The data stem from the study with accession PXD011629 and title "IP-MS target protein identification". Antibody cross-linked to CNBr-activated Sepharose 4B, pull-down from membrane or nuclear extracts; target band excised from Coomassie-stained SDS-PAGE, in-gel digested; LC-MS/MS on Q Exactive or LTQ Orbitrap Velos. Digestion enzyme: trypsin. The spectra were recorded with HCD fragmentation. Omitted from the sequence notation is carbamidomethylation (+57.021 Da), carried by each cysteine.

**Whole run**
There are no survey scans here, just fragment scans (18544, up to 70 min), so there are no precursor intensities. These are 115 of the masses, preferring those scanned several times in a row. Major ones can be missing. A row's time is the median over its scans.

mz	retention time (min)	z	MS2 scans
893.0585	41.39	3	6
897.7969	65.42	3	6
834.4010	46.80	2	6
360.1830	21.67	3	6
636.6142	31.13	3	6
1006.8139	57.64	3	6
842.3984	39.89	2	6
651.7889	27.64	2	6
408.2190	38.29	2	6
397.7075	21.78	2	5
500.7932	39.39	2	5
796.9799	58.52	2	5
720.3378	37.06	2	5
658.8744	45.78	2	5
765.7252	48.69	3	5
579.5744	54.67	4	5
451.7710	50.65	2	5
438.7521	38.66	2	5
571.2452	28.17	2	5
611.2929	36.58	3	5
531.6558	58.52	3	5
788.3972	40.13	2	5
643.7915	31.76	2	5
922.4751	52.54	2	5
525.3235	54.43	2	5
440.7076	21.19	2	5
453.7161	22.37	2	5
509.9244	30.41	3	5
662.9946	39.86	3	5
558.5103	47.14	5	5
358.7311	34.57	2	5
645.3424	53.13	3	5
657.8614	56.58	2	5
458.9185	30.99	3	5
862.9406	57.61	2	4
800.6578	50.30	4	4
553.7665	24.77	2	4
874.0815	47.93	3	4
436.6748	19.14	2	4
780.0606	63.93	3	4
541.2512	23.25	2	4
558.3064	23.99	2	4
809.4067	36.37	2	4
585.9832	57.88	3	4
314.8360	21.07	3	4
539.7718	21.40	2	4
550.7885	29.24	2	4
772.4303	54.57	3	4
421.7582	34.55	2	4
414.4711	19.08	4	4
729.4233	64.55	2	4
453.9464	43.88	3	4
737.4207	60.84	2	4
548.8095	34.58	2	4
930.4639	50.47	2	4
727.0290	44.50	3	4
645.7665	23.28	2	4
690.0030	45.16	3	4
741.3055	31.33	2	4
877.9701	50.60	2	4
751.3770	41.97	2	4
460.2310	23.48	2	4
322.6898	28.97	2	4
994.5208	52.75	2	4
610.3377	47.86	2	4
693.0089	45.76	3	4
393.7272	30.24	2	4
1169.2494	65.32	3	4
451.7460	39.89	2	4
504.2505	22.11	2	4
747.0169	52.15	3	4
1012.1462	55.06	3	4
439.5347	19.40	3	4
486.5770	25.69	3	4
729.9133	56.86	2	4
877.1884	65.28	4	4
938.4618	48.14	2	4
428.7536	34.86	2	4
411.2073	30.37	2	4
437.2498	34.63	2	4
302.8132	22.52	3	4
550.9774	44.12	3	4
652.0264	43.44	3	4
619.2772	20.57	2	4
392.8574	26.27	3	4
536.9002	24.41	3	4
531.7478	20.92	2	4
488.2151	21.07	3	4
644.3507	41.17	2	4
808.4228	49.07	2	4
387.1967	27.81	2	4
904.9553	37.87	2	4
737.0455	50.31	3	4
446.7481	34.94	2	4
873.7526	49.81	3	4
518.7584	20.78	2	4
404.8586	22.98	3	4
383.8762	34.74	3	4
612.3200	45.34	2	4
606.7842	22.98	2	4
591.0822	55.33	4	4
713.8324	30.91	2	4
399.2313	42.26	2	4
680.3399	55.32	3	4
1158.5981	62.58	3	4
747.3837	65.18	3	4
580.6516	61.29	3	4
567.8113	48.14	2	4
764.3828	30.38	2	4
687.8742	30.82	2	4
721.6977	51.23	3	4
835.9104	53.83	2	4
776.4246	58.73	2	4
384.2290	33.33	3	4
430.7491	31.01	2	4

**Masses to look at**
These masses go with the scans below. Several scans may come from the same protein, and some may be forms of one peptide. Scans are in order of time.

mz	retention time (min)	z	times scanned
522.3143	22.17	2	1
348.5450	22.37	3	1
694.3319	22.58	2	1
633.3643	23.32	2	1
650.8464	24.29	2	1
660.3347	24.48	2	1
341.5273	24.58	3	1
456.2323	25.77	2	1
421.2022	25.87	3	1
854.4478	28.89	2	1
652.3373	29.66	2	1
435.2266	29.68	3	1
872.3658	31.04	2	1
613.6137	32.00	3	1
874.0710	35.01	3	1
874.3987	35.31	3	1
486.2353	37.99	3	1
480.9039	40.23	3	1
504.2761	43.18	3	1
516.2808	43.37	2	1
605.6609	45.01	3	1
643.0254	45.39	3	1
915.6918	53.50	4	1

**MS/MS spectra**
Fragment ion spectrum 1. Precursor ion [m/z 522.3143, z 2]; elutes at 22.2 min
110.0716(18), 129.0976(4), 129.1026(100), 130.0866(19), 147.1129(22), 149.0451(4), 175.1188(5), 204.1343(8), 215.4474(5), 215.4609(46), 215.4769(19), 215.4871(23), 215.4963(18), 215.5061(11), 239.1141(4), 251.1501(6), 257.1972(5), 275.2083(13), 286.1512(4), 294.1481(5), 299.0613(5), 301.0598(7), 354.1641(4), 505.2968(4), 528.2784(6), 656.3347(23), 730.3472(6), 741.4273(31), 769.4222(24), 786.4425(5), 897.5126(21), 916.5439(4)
Best candidate: ERLEQIKK (0.60) or IREEQLKK (0.40)
More than one sequence is compatible with the scan.
Source protein: Eukaryotic translation initiation factor 3 subunit A (EIF3A, Q14152, Homo sapiens), if the peptide is right
Fragment ions for the leading candidate: {"y1": 147.1129, "y2": 275.2083, "b2": 286.1512, "b4": 528.2784, "b5": 656.3347, "b6": 769.4222, "b7": 897.5126, "y1-H2O": 129.1026, "y1-NH3": 130.0866, "y2-H2O": 257.1972, "a6": 741.4273}

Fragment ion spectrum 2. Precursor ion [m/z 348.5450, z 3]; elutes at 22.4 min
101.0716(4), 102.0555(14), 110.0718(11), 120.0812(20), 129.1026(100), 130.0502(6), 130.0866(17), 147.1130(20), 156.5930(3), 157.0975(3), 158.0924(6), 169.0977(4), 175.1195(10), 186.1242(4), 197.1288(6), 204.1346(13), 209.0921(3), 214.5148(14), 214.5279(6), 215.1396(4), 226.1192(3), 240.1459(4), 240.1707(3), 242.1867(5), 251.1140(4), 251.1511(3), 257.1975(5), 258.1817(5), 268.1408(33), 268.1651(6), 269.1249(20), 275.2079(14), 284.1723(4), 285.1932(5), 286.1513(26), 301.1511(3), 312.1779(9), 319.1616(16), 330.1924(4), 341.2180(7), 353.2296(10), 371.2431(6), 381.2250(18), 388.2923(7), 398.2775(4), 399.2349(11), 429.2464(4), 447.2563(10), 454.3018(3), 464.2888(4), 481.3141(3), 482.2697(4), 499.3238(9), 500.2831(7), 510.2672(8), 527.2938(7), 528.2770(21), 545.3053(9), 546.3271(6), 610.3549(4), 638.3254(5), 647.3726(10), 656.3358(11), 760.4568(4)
Best candidate: ERLEQIKK (0.99)
Source protein: Eukaryotic translation initiation factor 3 subunit A (EIF3A, Q14152, Homo sapiens)
Fragment ions: {"y1": 147.1130, "y2": 275.2079, "y3": 388.2923, "b2": 286.1513, "b3": 399.2349, "b4": 528.2770, "b5": 656.3358, "y1-H2O": 129.1026, "y1-NH3": 130.0866, "y2-H2O": 257.1975, "y2-NH3": 258.1817, "y4-NH3": 499.3238, "b2-H2O": 268.1408, "b2-NH3": 269.1249, "b3-H2O": 381.2250, "b4-H2O": 510.2672, "b5-H2O": 638.3254, "a1": 102.0555, "a3": 371.2431, "a4": 500.2831, "internal RLEQ": 527.2938, "immonium Q": 101.0716}

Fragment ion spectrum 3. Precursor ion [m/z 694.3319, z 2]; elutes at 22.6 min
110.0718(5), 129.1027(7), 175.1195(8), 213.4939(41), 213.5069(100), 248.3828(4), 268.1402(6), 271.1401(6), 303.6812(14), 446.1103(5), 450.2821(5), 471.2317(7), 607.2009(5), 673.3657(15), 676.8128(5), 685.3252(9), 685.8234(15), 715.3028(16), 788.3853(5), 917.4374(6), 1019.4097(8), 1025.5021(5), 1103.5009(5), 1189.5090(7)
Best candidate: QRADEDVEAAQR (0.90)
Source protein: Differentially expressed in FDCP 6 homolog (DEF6, Q9H4E7, Homo sapiens)
Fragment ions: {"y1": 175.1195, "y6": 673.3657, "y7": 788.3853, "y8": 917.4374, "y10": 1103.5009, "b4": 471.2317, "b6": 715.3028, "b2-NH3": 268.1402, "prec-H2O(2+)": 685.3252, "prec-NH3(2+)": 685.8234, "internal AAQ": 271.1401}

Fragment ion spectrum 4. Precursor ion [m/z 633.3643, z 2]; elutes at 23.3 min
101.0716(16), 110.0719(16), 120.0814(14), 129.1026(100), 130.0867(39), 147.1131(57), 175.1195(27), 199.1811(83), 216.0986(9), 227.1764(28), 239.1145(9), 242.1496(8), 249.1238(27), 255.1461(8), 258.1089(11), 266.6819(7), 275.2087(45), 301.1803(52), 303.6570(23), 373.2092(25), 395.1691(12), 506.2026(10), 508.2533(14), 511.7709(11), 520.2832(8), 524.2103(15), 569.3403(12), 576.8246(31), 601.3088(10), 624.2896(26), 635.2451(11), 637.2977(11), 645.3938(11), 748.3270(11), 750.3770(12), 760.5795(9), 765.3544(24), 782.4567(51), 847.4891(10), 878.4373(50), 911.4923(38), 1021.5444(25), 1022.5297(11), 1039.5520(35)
Best candidate: ILQEHEQIKK (0.99)
Source protein: Eukaryotic translation initiation factor 3 subunit A (EIF3A, Q14152, Homo sapiens)
Fragment ions: {"y1": 147.1131, "y2": 275.2087, "y5": 645.3938, "y6": 782.4567, "y7": 911.4923, "y8": 1039.5520, "y8(2+)": 520.2832, "y9(2+)": 576.8246, "b2": 227.1764, "b6": 750.3770, "b7": 878.4373, "y1-H2O": 129.1026, "y1-NH3": 130.0867, "y8-H2O": 1021.5444, "y8-NH3": 1022.5297, "y8-NH3(2+)": 511.7709, "a2": 199.1811, "internal LQ": 242.1496, "internal QE": 258.1089, "internal QEH": 395.1691, "internal LQEH": 508.2533, "internal QEHE": 524.2103, "immonium Q": 101.0716, "immonium H": 110.0719}

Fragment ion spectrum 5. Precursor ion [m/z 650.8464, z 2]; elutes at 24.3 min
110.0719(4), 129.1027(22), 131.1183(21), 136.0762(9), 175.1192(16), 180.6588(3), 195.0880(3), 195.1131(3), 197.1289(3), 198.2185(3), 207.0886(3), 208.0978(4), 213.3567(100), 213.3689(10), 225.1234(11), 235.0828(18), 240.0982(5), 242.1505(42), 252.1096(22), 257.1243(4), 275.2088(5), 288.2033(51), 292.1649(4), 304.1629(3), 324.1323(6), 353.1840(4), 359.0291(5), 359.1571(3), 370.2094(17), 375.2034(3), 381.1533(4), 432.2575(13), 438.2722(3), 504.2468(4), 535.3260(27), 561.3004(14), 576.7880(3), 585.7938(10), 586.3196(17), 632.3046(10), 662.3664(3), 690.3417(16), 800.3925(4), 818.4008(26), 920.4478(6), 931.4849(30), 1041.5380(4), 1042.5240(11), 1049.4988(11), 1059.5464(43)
Best candidate: LQQLQEEKER (0.99)
Source protein: Differentially expressed in FDCP 6 homolog (DEF6, Q9H4E7, Homo sapiens)
Fragment ions: {"y1": 175.1192, "y2": 304.1629, "y3": 432.2575, "y4": 561.3004, "y5": 690.3417, "y6": 818.4008, "y7": 931.4849, "y8": 1059.5464, "b2": 242.1505, "b3": 370.2094, "y6-H2O": 800.3925, "y8-H2O": 1041.5380, "y8-NH3": 1042.5240, "y9-NH3(2+)": 585.7938, "b2-NH3": 225.1234, "b3-NH3": 353.1840}
Likely also present: NHEEEMKDLR/2 at m/z 650.80, with b2 252.1096, y2 288.2033, b3 381.1533, y5 662.3664, y7 920.4478, y8 1049.4988

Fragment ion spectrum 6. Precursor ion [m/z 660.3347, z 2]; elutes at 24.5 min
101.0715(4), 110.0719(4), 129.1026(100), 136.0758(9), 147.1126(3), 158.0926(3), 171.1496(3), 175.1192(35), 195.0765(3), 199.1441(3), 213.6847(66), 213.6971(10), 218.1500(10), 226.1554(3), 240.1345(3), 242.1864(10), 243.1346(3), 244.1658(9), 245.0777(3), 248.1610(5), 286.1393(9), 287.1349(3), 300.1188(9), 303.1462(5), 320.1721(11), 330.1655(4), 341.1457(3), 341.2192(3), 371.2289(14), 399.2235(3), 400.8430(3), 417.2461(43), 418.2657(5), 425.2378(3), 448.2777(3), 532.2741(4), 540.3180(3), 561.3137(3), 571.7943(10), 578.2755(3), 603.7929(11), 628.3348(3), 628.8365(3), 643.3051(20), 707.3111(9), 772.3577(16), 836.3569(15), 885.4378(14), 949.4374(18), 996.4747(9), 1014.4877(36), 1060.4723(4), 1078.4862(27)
Best candidate: IKELEEM[Oxidation]QQR (0.99)
Source protein: Differentially expressed in FDCP 6 homolog (DEF6, Q9H4E7, Homo sapiens)
Fragment ions: {"y1": 175.1192, "y4": 578.2755, "y5": 707.3111, "y6": 836.3569, "y7": 949.4374, "y8": 1078.4862, "y9(2+)": 603.7929, "b2": 242.1864, "b3": 371.2289, "y1-NH3": 158.0926, "y6-CH4SO": 772.3577, "y7-CH4SO": 885.4378, "y8-CH4SO": 1014.4877, "y8-H2O": 1060.4723, "y9-CH4SO(2+)": 571.7943, "prec-CH4SO(2+)": 628.3348, "immonium Q": 101.0715, "prec-CH4SO(2+)+i": 628.8365}

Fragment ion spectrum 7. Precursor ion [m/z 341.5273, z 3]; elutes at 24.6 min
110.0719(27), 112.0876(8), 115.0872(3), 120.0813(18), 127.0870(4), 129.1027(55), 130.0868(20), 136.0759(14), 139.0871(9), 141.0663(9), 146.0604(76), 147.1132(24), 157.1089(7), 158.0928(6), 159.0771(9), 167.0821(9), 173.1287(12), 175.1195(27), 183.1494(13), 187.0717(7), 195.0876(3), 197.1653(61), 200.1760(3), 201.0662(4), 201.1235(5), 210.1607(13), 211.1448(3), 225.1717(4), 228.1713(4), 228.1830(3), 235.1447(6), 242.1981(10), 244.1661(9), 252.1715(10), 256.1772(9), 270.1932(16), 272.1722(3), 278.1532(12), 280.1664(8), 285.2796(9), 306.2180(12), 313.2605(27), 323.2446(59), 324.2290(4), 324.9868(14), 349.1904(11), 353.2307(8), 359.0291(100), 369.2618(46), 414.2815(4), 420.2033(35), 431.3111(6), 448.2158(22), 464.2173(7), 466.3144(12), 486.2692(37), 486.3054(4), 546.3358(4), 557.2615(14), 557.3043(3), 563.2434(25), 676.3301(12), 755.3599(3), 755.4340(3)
Best candidate: RVLPHGMGR (0.99)
Source protein: FAD-dependent oxidoreductase domain-containing protein 1 (FOXRED1, Q96CU9, Homo sapiens)
Fragment ions: {"y1": 175.1195, "y4": 420.2033, "y5": 557.2615, "b2": 256.1772, "b3": 369.2618, "b4": 466.3144, "y1-H2O": 157.1089, "y1-NH3": 158.0928, "a2": 228.1830, "immonium H": 110.0719, "immonium R-NH3": 112.0876}
Likely also present: RLTDADAMK/3 at m/z 340.84, with y1 147.1132, b2 270.1932, y2 278.1532, y3 349.1904, y4 464.2173, b4 486.2692, b5 557.3043

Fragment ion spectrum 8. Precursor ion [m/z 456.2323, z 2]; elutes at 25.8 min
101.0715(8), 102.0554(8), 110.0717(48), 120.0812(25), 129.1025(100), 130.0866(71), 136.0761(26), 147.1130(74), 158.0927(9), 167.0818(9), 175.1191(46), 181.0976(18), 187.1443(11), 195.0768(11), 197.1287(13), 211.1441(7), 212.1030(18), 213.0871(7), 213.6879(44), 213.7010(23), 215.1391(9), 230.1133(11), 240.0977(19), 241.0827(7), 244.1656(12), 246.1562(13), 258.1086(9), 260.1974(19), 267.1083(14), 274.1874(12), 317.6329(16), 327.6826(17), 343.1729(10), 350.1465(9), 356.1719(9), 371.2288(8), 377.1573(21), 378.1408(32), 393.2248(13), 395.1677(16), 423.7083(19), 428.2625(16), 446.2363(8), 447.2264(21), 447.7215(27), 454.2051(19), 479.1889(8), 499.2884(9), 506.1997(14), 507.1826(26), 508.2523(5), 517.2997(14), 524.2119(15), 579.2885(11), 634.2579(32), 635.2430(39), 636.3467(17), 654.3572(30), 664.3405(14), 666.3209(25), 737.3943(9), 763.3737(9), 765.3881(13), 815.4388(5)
Best candidate: QEHEQIK (0.98)
Source protein: Eukaryotic translation initiation factor 3 subunit A (EIF3A, Q14152, Homo sapiens)
Fragment ions: {"y1": 147.1130, "y2": 260.1974, "y4": 517.2997, "y5": 654.3572, "y5(2+)": 327.6826, "b2": 258.1086, "b3": 395.1677, "b4": 524.2119, "y1-H2O": 129.1025, "y1-NH3": 130.0866, "y3-NH3": 371.2288, "y4-H2O": 499.2884, "y5-H2O": 636.3467, "y6-H2O": 765.3881, "b2-H2O": 240.0977, "b2-NH3": 241.0827, "b3-H2O": 377.1573, "b3-NH3": 378.1408, "b4-H2O": 506.1997, "b4-NH3": 507.1826, "b5-H2O": 634.2579, "b5-NH3": 635.2430, "b5-H2O(2+)": 317.6329, "a1": 101.0715, "a2": 230.1133, "prec-H2O(2+)": 447.2264, "prec-NH3(2+)": 447.7215, "internal EH": 267.1083, "internal HEQI": 508.2523, "immonium E": 102.0554, "immonium H": 110.0717}

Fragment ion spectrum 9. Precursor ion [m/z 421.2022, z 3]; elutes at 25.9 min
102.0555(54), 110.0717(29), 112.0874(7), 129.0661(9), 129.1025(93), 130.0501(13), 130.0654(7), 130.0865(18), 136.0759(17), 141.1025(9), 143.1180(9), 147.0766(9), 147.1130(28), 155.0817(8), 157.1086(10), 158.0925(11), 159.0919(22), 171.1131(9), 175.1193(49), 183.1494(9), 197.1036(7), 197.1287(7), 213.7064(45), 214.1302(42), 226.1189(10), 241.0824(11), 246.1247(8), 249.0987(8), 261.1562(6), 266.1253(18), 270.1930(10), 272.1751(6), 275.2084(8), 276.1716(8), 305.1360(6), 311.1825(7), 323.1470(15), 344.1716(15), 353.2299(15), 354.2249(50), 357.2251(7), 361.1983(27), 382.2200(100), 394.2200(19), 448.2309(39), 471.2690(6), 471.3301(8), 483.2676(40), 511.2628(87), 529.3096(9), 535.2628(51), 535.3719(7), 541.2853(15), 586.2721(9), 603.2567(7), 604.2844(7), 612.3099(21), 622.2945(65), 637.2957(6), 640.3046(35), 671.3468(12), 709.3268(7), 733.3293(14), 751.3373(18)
Best candidate: RGPAEESSSWR (0.99)
Source protein: Eukaryotic translation initiation factor 3 subunit A (EIF3A, Q14152, Homo sapiens)
Fragment ions: {"y1": 175.1193, "y2": 361.1983, "y3": 448.2309, "y4": 535.2628, "y5": 622.2945, "y6": 751.3373, "b2": 214.1302, "b3": 311.1825, "b4": 382.2200, "b5": 511.2628, "b6": 640.3046, "y1-H2O": 157.1086, "y1-NH3": 158.0925, "y2-NH3": 344.1716, "y5-H2O": 604.2844, "y6-H2O": 733.3293, "b2-NH3": 197.1036, "b7-H2O": 709.3268, "a4": 354.2249, "a5": 483.2676, "a6": 612.3099, "internal GP": 155.0817, "internal GPA": 226.1189, "immonium E": 102.0555, "immonium R-NH3": 112.0874, "immonium W": 159.0919}

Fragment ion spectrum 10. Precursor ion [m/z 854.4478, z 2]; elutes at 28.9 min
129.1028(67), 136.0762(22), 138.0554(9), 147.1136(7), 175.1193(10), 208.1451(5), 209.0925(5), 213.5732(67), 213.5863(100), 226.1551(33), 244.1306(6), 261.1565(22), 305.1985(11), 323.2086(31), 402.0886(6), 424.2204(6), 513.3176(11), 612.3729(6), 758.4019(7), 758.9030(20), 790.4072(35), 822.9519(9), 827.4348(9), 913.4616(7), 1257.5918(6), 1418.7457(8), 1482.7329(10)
Best candidate: KPPKPQLM[Oxidation]ANYYNK (0.99)
Source protein: Eukaryotic translation initiation factor 3 subunit A (EIF3A, Q14152, Homo sapiens)
Fragment ions: {"y1": 147.1136, "y2": 261.1565, "y3": 424.2204, "y10": 1257.5918, "y12": 1482.7329, "y13(2+)": 790.4072, "b2": 226.1551, "b3": 323.2086, "y1-H2O": 129.1028, "y2-NH3": 244.1306, "y12-CH4SO": 1418.7457, "y13-CH4SO(2+)": 758.4019, "b2-H2O": 208.1451, "b3-H2O": 305.1985, "immonium Y": 136.0762}

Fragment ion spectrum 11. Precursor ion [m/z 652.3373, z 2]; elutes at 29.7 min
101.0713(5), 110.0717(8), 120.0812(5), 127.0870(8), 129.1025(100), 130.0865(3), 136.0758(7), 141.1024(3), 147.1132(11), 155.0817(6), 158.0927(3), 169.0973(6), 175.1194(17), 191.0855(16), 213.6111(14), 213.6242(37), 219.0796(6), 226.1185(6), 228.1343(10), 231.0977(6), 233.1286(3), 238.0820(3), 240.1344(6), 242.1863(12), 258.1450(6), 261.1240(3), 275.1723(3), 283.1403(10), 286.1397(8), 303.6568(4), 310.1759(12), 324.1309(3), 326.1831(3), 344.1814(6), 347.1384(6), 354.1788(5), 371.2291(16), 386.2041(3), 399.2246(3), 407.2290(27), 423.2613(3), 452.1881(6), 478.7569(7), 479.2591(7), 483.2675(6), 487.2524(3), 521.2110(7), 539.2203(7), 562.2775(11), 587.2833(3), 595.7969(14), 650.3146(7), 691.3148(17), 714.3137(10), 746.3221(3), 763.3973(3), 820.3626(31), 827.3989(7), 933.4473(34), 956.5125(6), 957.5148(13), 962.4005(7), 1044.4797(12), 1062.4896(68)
Compared with scan 6, the neutral mass is about 15.99 Da lighter. The peaks in common include that scan's b2, b3 and y1. Shifted by that mass: that scan's y4 to 562.2775, y5 to 691.3148, y6 to 820.3626, y7 to 933.4473, y8 to 1062.4896.
Best candidate: IKELEEMQQR (0.99)
Source protein: Differentially expressed in FDCP 6 homolog (DEF6, Q9H4E7, Homo sapiens)
Fragment ions: {"y1": 175.1194, "y4": 562.2775, "y5": 691.3148, "y6": 820.3626, "y7": 933.4473, "y8": 1062.4896, "y9(2+)": 595.7969, "b2": 242.1863, "b3": 371.2291, "y1-NH3": 158.0927, "y8-H2O": 1044.4797, "y9-NH3(2+)": 587.2833, "immonium Q": 101.0713}

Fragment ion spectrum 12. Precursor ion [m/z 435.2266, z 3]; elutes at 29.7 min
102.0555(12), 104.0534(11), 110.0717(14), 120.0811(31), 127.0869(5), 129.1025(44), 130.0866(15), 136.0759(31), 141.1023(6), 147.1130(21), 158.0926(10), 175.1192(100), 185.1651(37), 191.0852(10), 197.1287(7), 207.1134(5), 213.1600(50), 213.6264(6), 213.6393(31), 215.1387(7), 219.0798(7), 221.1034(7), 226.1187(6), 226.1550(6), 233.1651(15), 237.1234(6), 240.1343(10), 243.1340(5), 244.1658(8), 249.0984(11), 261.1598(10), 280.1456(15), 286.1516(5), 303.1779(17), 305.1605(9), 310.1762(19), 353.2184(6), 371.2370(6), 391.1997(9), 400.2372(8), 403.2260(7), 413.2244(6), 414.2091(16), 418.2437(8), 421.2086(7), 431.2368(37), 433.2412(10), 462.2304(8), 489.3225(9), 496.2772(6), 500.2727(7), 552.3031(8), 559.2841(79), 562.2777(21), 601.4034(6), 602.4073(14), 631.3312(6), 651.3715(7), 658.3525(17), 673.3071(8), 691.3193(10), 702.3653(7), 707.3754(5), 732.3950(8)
Same neutral mass as scan 11, in a different charge state and at about the same time. The peaks in common include that scan's y1, y4 and y5.
Best candidate: IKELEEMQQR (0.98)
Source protein: Differentially expressed in FDCP 6 homolog (DEF6, Q9H4E7, Homo sapiens)
Fragment ions: {"y1": 175.1192, "y2": 303.1779, "y3": 431.2368, "y4": 562.2777, "y5": 691.3193, "y1-NH3": 158.0926, "y2-NH3": 286.1516, "y3-H2O": 413.2244, "y3-NH3": 414.2091, "y5-H2O": 673.3071, "b3-H2O": 353.2184, "internal KELE": 500.2727, "immonium E": 102.0555, "immonium M": 104.0534}

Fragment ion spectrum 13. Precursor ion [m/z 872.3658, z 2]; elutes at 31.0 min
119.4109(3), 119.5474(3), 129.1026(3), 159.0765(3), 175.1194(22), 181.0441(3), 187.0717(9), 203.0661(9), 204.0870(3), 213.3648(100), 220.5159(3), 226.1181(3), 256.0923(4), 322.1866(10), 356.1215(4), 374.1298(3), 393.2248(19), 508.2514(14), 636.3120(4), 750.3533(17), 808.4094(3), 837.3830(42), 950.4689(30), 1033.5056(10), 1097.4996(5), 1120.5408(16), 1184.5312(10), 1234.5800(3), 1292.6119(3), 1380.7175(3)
Best candidate: ADSN[Deamidated]GNSM[Oxidation]LSNQDAFR (0.75) or ADSNGN[Deamidated]SM[Oxidation]LSNQDAFR (0.10)
Source protein: Differentially expressed in FDCP 6 homolog (DEF6, Q9H4E7, Homo sapiens)
Fragment ions for the leading candidate: {"y1": 175.1194, "y2": 322.1866, "y3": 393.2248, "y4": 508.2514, "y5": 636.3120, "y6": 750.3533, "y7": 837.3830, "y8": 950.4689, "y9": 1097.4996, "y10": 1184.5312, "b2": 187.0717, "y9-CH4SO": 1033.5056, "y10-CH4SO": 1120.5408, "y11-CH4SO": 1234.5800, "b3-H2O": 256.0923, "a2": 159.0765, "internal DS": 203.0661, "internal SN[Deamidated]GN": 374.1298}

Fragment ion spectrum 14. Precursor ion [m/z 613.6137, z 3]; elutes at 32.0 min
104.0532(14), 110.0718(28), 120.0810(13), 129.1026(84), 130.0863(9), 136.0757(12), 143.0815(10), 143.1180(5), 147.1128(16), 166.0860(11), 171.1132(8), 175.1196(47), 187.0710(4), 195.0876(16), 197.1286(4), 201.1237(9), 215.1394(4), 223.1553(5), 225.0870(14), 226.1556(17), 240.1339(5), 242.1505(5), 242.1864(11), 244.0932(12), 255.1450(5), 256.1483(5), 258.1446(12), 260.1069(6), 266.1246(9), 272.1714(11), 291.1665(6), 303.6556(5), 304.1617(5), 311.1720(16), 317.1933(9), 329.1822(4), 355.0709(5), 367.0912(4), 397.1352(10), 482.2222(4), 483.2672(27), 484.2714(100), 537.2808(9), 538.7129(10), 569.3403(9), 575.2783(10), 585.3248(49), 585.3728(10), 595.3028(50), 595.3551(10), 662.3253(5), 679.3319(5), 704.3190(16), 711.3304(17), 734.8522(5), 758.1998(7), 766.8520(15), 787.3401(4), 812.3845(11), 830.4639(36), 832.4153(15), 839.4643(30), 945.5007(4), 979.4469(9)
Best candidate: ASMQAEM[Oxidation]ELKEEEAAR (0.85)
Source protein: Differentially expressed in FDCP 6 homolog (DEF6, Q9H4E7, Homo sapiens)
Fragment ions: {"y1": 175.1196, "y3": 317.1933, "y5": 575.2783, "y6": 704.3190, "y7": 832.4153, "y8": 945.5007, "y12(2+)": 711.3304, "y12-CH4SO(2+)": 679.3319, "y13-NH3(2+)": 766.8520, "immonium M": 104.0532}

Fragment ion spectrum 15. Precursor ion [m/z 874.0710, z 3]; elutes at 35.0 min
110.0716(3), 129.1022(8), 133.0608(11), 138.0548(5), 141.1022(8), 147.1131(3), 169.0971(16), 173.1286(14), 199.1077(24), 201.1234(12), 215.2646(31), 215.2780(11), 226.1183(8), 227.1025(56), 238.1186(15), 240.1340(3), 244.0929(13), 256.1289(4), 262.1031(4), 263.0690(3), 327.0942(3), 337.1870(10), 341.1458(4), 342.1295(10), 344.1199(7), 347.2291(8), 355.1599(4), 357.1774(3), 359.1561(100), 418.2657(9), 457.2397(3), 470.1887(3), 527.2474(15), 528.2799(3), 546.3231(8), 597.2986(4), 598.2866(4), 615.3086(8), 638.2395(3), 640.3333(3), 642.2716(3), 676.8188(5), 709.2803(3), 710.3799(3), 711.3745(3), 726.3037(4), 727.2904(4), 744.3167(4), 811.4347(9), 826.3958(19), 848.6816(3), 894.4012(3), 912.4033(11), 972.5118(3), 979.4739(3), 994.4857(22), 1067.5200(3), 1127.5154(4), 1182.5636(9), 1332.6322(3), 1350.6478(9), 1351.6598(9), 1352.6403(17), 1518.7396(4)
Best candidate: SLNGGDEAPAPASTPQEDKLDPAPEN (0.90)
Source protein: Differentially expressed in FDCP 6 homolog (DEF6, Q9H4E7, Homo sapiens)
Fragment ions: {"y1": 133.0608, "y2": 262.1031, "y3": 359.1561, "y5": 527.2474, "y6": 642.2716, "y10": 1127.5154, "y12": 1352.6403, "y12(2+)": 676.8188, "b2": 201.1234, "b8": 744.3167, "b10": 912.4033, "y2-H2O": 244.0929, "y3-H2O": 341.1458, "y3-NH3": 342.1295, "b4-NH3": 355.1599, "b8-H2O": 726.3037, "b8-NH3": 727.2904, "b10-H2O": 894.4012, "a2": 173.1286, "internal PAS-H2O": 238.1186, "internal APA": 240.1340, "internal PAS": 256.1289, "internal APAP": 337.1870, "internal NGGD": 344.1199, "internal PAST": 357.1774, "internal PQED": 470.1887, "internal PQEDK": 598.2866}

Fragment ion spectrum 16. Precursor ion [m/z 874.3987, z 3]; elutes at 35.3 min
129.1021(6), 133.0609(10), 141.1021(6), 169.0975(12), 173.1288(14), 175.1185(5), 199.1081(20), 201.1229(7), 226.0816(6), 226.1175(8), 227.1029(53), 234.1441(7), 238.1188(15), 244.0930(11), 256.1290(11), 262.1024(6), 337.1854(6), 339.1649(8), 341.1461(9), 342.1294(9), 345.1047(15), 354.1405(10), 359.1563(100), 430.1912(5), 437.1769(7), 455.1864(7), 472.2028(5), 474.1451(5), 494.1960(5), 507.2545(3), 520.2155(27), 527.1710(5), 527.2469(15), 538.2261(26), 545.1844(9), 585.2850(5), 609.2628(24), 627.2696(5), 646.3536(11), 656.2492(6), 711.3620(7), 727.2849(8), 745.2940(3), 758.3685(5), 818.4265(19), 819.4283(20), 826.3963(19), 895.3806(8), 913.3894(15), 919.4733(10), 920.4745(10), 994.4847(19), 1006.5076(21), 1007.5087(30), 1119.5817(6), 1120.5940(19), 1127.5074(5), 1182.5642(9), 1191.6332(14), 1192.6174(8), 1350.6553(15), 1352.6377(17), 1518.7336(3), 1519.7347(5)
Compared with scan 15, this peptide measures about 0.98 Da heavier. Shared peaks include that scan's b2, y1, y2, y3, y5, y10 and y12. Shifted by that mass: that scan's b8 to 745.2940, b10 to 913.3894.
Best candidate: SLN[Deamidated]GGDEAPAPASTPQEDKLDPAPEN (0.80)
Source protein: Differentially expressed in FDCP 6 homolog (DEF6, Q9H4E7, Homo sapiens), if the peptide is right
Fragment ions: {"y1": 133.0609, "y2": 262.1024, "y3": 359.1563, "y5": 527.2469, "y10": 1127.5074, "y12": 1352.6377, "b2": 201.1229, "b5": 430.1912, "b8": 745.2940, "b10": 913.3894, "y2-H2O": 244.0930, "y3-H2O": 341.1461, "y3-NH3": 342.1294, "b7-H2O": 656.2492, "b8-H2O": 727.2849, "b10-H2O": 895.3806, "a2": 173.1288, "internal PAS-H2O": 238.1188, "internal PAS": 256.1290, "internal APAP": 337.1854, "internal N[Deamidated]GGD": 345.1047, "internal PQEDKL": 711.3620}

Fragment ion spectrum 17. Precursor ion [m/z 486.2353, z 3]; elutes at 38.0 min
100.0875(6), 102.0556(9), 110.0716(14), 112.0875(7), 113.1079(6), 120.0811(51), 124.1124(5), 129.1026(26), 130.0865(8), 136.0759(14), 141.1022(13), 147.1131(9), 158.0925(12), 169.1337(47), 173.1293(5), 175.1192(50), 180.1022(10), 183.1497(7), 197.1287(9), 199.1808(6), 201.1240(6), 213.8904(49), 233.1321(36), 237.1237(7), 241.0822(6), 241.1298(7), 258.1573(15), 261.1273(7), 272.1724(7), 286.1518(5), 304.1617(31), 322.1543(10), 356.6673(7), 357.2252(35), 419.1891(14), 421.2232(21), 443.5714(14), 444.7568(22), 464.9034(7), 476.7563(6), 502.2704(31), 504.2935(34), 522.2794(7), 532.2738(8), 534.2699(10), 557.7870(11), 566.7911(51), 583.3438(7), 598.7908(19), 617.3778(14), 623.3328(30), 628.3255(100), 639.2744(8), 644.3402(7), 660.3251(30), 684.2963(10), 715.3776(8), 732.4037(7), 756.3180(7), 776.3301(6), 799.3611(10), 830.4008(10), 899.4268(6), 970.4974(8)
Best candidate: M[Oxidation]LEDRDLFVM[Oxidation]R (0.99)
Source protein: Eukaryotic translation initiation factor 3 subunit A (EIF3A, Q14152, Homo sapiens)
Fragment ions: {"y1": 175.1192, "y2": 322.1543, "y3": 421.2232, "y7(2+)": 476.7563, "y8(2+)": 534.2699, "y9(2+)": 598.7908, "b2": 261.1273, "b6": 776.3301, "y1-NH3": 158.0925, "y2-CH4SO": 258.1573, "y3-CH4SO": 357.2252, "y4-CH4SO": 504.2935, "y5-CH4SO": 617.3778, "y6-CH4SO": 732.4037, "y7-CH4SO(2+)": 444.7568, "y8-CH4SO(2+)": 502.2704, "y9-CH4SO(2+)": 566.7911, "b2-CH4SO": 197.1287, "a2": 233.1321, "prec-CH4SO(3+)": 464.9034, "immonium E": 102.0556, "immonium R-NH3": 112.0875, "immonium F": 120.0811}

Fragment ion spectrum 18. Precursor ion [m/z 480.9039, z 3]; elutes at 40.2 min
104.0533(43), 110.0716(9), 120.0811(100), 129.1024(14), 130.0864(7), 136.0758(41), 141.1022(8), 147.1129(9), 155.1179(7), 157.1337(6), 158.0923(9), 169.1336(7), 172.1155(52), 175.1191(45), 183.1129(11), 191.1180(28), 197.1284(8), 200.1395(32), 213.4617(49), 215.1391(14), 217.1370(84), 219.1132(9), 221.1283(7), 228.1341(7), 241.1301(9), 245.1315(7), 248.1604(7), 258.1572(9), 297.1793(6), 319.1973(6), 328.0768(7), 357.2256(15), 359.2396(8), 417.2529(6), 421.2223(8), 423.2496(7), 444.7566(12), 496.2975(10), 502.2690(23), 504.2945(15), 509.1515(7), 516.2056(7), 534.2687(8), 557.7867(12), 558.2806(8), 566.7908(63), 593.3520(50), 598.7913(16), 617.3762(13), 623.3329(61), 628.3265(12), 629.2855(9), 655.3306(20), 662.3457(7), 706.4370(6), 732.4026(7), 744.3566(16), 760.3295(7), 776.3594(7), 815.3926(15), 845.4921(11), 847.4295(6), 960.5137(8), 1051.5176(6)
Relative to scan 17, this peptide measures about 15.99 Da lighter. The peaks in common include scan 17's y1, y3, y8(2+) and y9(2+). Moved by the same mass: that scan's b2 to 245.1315, b6 to 760.3295.
Best candidate: MLEDRDLFVM[Oxidation]R (0.99)
Source protein: Eukaryotic translation initiation factor 3 subunit A (EIF3A, Q14152, Homo sapiens)
Fragment ions: {"y1": 175.1191, "y3": 421.2223, "y8(2+)": 534.2687, "y9(2+)": 598.7913, "y10(2+)": 655.3306, "b2": 245.1315, "b6": 760.3295, "y1-NH3": 158.0923, "y2-CH4SO": 258.1572, "y3-CH4SO": 357.2256, "y4-CH4SO": 504.2945, "y5-CH4SO": 617.3762, "y6-CH4SO": 732.4026, "y8-CH4SO(2+)": 502.2690, "y9-CH4SO(2+)": 566.7908, "y10-CH4SO(2+)": 623.3329, "a2": 217.1370, "internal EDRD": 516.2056, "immonium M": 104.0533, "immonium F": 120.0811}

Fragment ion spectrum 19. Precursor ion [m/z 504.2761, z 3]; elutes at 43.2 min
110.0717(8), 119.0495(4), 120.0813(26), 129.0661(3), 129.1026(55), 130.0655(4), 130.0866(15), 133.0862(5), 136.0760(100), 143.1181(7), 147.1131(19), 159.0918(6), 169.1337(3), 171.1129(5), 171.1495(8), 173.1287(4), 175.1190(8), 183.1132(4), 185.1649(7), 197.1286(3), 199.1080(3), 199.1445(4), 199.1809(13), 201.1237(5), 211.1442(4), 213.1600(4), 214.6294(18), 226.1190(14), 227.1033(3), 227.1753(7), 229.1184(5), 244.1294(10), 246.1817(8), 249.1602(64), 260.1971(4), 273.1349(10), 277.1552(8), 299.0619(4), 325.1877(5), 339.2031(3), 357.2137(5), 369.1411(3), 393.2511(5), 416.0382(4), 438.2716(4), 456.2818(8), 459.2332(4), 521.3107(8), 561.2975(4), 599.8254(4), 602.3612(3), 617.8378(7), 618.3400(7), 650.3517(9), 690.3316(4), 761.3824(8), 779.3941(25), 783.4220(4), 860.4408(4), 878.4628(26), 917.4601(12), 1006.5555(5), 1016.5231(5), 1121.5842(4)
Best candidate: YILDKVEEGAFVK (0.99)
Source protein: Differentially expressed in FDCP 6 homolog (DEF6, Q9H4E7, Homo sapiens)
Fragment ions: {"y1": 147.1131, "y2": 246.1817, "y3": 393.2511, "y3(2+)": 197.1286, "y5": 521.3107, "y6": 650.3517, "y7": 779.3941, "y8": 878.4628, "y9": 1006.5555, "y10": 1121.5842, "y10(2+)": 561.2975, "y11(2+)": 617.8378, "b2": 277.1552, "y1-H2O": 129.1026, "y1-NH3": 130.0866, "y7-H2O": 761.3824, "a2": 249.1602, "internal GA": 129.0661, "internal IL-CO": 199.1809, "internal LD-CO": 201.1237, "internal IL": 227.1753, "internal LD": 229.1184, "internal DK": 244.1294, "internal LDK": 357.2137, "internal LDKV": 456.2818, "immonium F": 120.0813, "immonium Y": 136.0760, "y11(2+)+i": 618.3400}

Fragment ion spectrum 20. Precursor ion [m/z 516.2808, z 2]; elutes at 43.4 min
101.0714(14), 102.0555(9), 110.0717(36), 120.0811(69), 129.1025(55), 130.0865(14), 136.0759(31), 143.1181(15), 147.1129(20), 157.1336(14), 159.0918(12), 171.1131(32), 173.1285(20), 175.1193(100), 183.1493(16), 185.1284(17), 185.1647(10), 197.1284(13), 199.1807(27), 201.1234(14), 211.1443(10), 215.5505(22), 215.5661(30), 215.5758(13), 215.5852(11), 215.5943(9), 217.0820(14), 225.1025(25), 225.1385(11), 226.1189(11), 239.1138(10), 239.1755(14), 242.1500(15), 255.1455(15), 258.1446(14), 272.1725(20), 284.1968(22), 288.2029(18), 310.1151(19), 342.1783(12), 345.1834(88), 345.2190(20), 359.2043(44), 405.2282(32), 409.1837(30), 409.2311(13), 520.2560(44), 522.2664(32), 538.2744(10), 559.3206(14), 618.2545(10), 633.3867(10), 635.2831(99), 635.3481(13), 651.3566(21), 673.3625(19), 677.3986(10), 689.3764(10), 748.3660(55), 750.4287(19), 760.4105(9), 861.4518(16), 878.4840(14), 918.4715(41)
Best candidate: IGLIN[Deamidated]DMVR (0.99)
Source protein: Eukaryotic translation initiation factor 3 subunit A (EIF3A, Q14152, Homo sapiens)
Fragment ions: {"y1": 175.1193, "y3": 405.2282, "y4": 520.2560, "y5": 635.2831, "y6": 748.3660, "y7": 861.4518, "y8": 918.4715, "b2": 171.1131, "b3": 284.1968, "y5-NH3": 618.2545, "a2": 143.1181}

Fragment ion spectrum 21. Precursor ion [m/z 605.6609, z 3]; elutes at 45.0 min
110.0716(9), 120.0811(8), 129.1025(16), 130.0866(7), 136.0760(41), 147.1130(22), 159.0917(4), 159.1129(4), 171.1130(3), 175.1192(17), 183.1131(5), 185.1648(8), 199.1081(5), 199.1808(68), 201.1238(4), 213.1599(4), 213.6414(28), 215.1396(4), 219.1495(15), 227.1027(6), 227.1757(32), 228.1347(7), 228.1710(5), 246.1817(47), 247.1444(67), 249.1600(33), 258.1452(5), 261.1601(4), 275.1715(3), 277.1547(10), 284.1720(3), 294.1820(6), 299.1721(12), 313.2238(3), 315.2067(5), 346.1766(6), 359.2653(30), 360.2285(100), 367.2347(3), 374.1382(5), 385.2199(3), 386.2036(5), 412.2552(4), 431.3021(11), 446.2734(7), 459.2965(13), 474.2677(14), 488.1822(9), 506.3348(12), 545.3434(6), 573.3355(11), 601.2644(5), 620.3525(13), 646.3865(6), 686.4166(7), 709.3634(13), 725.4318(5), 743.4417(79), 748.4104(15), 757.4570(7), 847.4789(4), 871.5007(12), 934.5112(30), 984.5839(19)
Best candidate: IIASSPEM[Oxidation]NLPTVSALR (0.90)
Source protein: Pyrroline-5-carboxylate reductase 2 (PYCR2, Q96C36, Homo sapiens)
Fragment ions: {"y1": 175.1192, "y4": 446.2734, "y5": 545.3434, "y6": 646.3865, "y7": 743.4417, "b2": 227.1757, "y7-H2O": 725.4318, "b4-H2O": 367.2347, "a2": 199.1808, "internal VSA": 258.1452, "internal PEM[Oxidation]": 374.1382, "internal PEM[Oxidation]N": 488.1822, "internal PEM[Oxidation]NL": 601.2644}

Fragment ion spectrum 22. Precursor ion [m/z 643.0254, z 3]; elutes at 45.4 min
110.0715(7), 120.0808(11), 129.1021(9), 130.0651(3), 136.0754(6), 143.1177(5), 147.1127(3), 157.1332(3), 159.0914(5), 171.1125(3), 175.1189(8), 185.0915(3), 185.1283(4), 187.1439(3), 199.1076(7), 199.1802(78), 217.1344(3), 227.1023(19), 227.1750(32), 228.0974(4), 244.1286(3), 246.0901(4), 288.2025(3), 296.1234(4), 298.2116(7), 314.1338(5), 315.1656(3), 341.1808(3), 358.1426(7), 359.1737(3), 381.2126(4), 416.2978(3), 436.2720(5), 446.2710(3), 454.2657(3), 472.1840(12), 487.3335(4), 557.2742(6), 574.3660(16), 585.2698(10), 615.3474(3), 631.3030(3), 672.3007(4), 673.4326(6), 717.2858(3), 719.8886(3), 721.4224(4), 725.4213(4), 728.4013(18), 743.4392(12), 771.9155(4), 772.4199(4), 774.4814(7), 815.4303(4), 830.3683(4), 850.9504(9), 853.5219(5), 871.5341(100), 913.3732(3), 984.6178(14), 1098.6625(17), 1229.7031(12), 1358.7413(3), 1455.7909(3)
Best candidate: IIASSPEMNLPTVSALRK (0.99)
Source protein: Pyrroline-5-carboxylate reductase 2 (PYCR2, Q96C36, Homo sapiens)
Fragment ions: {"y1": 147.1127, "y3": 416.2978, "y4": 487.3335, "y5": 574.3660, "y6": 673.4326, "y7": 774.4814, "y8": 871.5341, "y8(2+)": 436.2720, "y9": 984.6178, "y10": 1098.6625, "y11": 1229.7031, "y11(2+)": 615.3474, "y12": 1358.7413, "y13": 1455.7909, "y13(2+)": 728.4013, "y14(2+)": 771.9155, "y15(2+)": 815.4303, "y16(2+)": 850.9504, "b2": 227.1750, "b3": 298.2116, "y1-H2O": 129.1021, "y8-H2O": 853.5219, "y13-NH3(2+)": 719.8886, "b5-H2O": 454.2657, "a2": 199.1802, "internal IA-CO": 157.1332, "internal PT-CO": 171.1125, "internal SP": 185.0915, "internal IA": 185.1283, "internal PT": 199.1076, "internal PE": 227.1023, "internal MN": 246.0901, "internal SPE-H2O": 296.1234, "internal SPE": 314.1338, "internal PEM": 358.1426, "internal MNL": 359.1737, "internal PEMN": 472.1840, "internal PEMNL": 585.2698, "y14(2+)+i": 772.4199}

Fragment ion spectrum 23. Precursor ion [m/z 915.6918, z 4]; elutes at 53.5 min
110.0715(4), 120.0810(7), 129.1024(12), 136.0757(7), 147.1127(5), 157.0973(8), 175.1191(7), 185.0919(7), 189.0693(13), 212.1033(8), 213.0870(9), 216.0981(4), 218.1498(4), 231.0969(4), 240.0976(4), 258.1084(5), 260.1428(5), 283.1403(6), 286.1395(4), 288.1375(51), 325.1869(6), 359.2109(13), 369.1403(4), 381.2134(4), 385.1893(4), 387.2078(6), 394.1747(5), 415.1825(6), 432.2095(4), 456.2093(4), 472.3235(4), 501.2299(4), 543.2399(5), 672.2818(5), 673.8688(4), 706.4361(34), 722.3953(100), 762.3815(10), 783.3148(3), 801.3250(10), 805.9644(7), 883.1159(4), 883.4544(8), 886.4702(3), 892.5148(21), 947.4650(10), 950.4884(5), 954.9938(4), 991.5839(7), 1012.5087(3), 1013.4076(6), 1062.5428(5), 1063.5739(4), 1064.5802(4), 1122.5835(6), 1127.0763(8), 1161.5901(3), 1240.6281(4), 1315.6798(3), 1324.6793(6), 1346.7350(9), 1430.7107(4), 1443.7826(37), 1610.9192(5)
Best candidate: SPTEQEEPDPANLEVDHDFFQDKVWPHLALR (0.99)
Source protein: FAD-dependent oxidoreductase domain-containing protein 1 (FOXRED1, Q96CU9, Homo sapiens)
Fragment ions: {"y1": 175.1191, "y4": 472.3235, "y6": 706.4361, "y7": 892.5148, "y8": 991.5839, "y14(2+)": 886.4702, "y15(2+)": 954.9938, "y16(2+)": 1012.5087, "y22(3+)": 883.1159, "b2": 185.0919, "b3": 286.1395, "b4": 415.1825, "b5": 543.2399, "b6": 672.2818, "b7": 801.3250, "b9": 1013.4076, "b7-H2O": 783.3148, "a2": 157.0973, "internal PAN": 283.1403, "internal PTEQ": 456.2093, "immonium H": 110.0715, "immonium F": 120.0810, "y22(3+)+i": 883.4544}

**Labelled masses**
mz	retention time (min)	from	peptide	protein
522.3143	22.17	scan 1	ERLEQIKK (uncertain)	EIF3A, if the peptide is right
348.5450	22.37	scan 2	ERLEQIKK	EIF3A
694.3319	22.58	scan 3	QRADEDVEAAQR	DEF6
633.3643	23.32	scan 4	ILQEHEQIKK	EIF3A
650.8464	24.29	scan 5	LQQLQEEKER	DEF6
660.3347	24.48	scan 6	IKELEEM[Oxidation]QQR	DEF6
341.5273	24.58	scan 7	RVLPHGMGR	FOXRED1
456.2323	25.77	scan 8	QEHEQIK	EIF3A
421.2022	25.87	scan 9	RGPAEESSSWR	EIF3A
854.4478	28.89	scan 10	KPPKPQLM[Oxidation]ANYYNK	EIF3A
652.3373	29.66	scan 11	IKELEEMQQR	DEF6
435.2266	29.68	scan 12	IKELEEMQQR	DEF6
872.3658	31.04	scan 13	ADSN[Deamidated]GNSM[Oxidation]LSNQDAFR (uncertain)	DEF6
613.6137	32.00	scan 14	ASMQAEM[Oxidation]ELKEEEAAR	DEF6
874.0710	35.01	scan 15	SLNGGDEAPAPASTPQEDKLDPAPEN	DEF6
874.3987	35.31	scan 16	SLN[Deamidated]GGDEAPAPASTPQEDKLDPAPEN (uncertain)	DEF6, if the peptide is right
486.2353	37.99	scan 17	M[Oxidation]LEDRDLFVM[Oxidation]R	EIF3A
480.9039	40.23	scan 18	MLEDRDLFVM[Oxidation]R	EIF3A
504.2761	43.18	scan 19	YILDKVEEGAFVK	DEF6
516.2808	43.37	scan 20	IGLIN[Deamidated]DMVR	EIF3A
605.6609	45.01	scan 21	IIASSPEM[Oxidation]NLPTVSALR	PYCR2
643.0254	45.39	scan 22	IIASSPEMNLPTVSALRK	PYCR2
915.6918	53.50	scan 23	SPTEQEEPDPANLEVDHDFFQDKVWPHLALR	FOXRED1

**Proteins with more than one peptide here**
- Scans 2, 4, 8, 9, 10, 17, 18 and 20: 7 peptides of Eukaryotic translation initiation factor 3 subunit A (EIF3A, Q14152, Homo sapiens). These scans cover residues 265-278, 368-376, 624-633, 638-645, 753-763 and 1250-1260 of its 1382 residues. Scan 1 may belong here too.
- Scans 3, 5, 6, 11, 12, 13, 14, 15 and 19: 7 peptides of Differentially expressed in FDCP 6 homolog (DEF6, Q9H4E7, Homo sapiens). These scans cover residues 75-87, 105-120, 350-359, 408-423, 428-437, 520-531 and 606-631 of its 631 residues. Scan 16 may belong here too.
- Scans 7 and 23: 2 peptides of FAD-dependent oxidoreductase domain-containing protein 1 (FOXRED1, Q96CU9, Homo sapiens). These scans cover residues 4-12 and 364-394 of its 486 residues.
- Scans 21 and 22: 2 peptides of Pyrroline-5-carboxylate reductase 2 (PYCR2, Q96C36, Homo sapiens). These scans cover residues 30-47 of its 320 residues.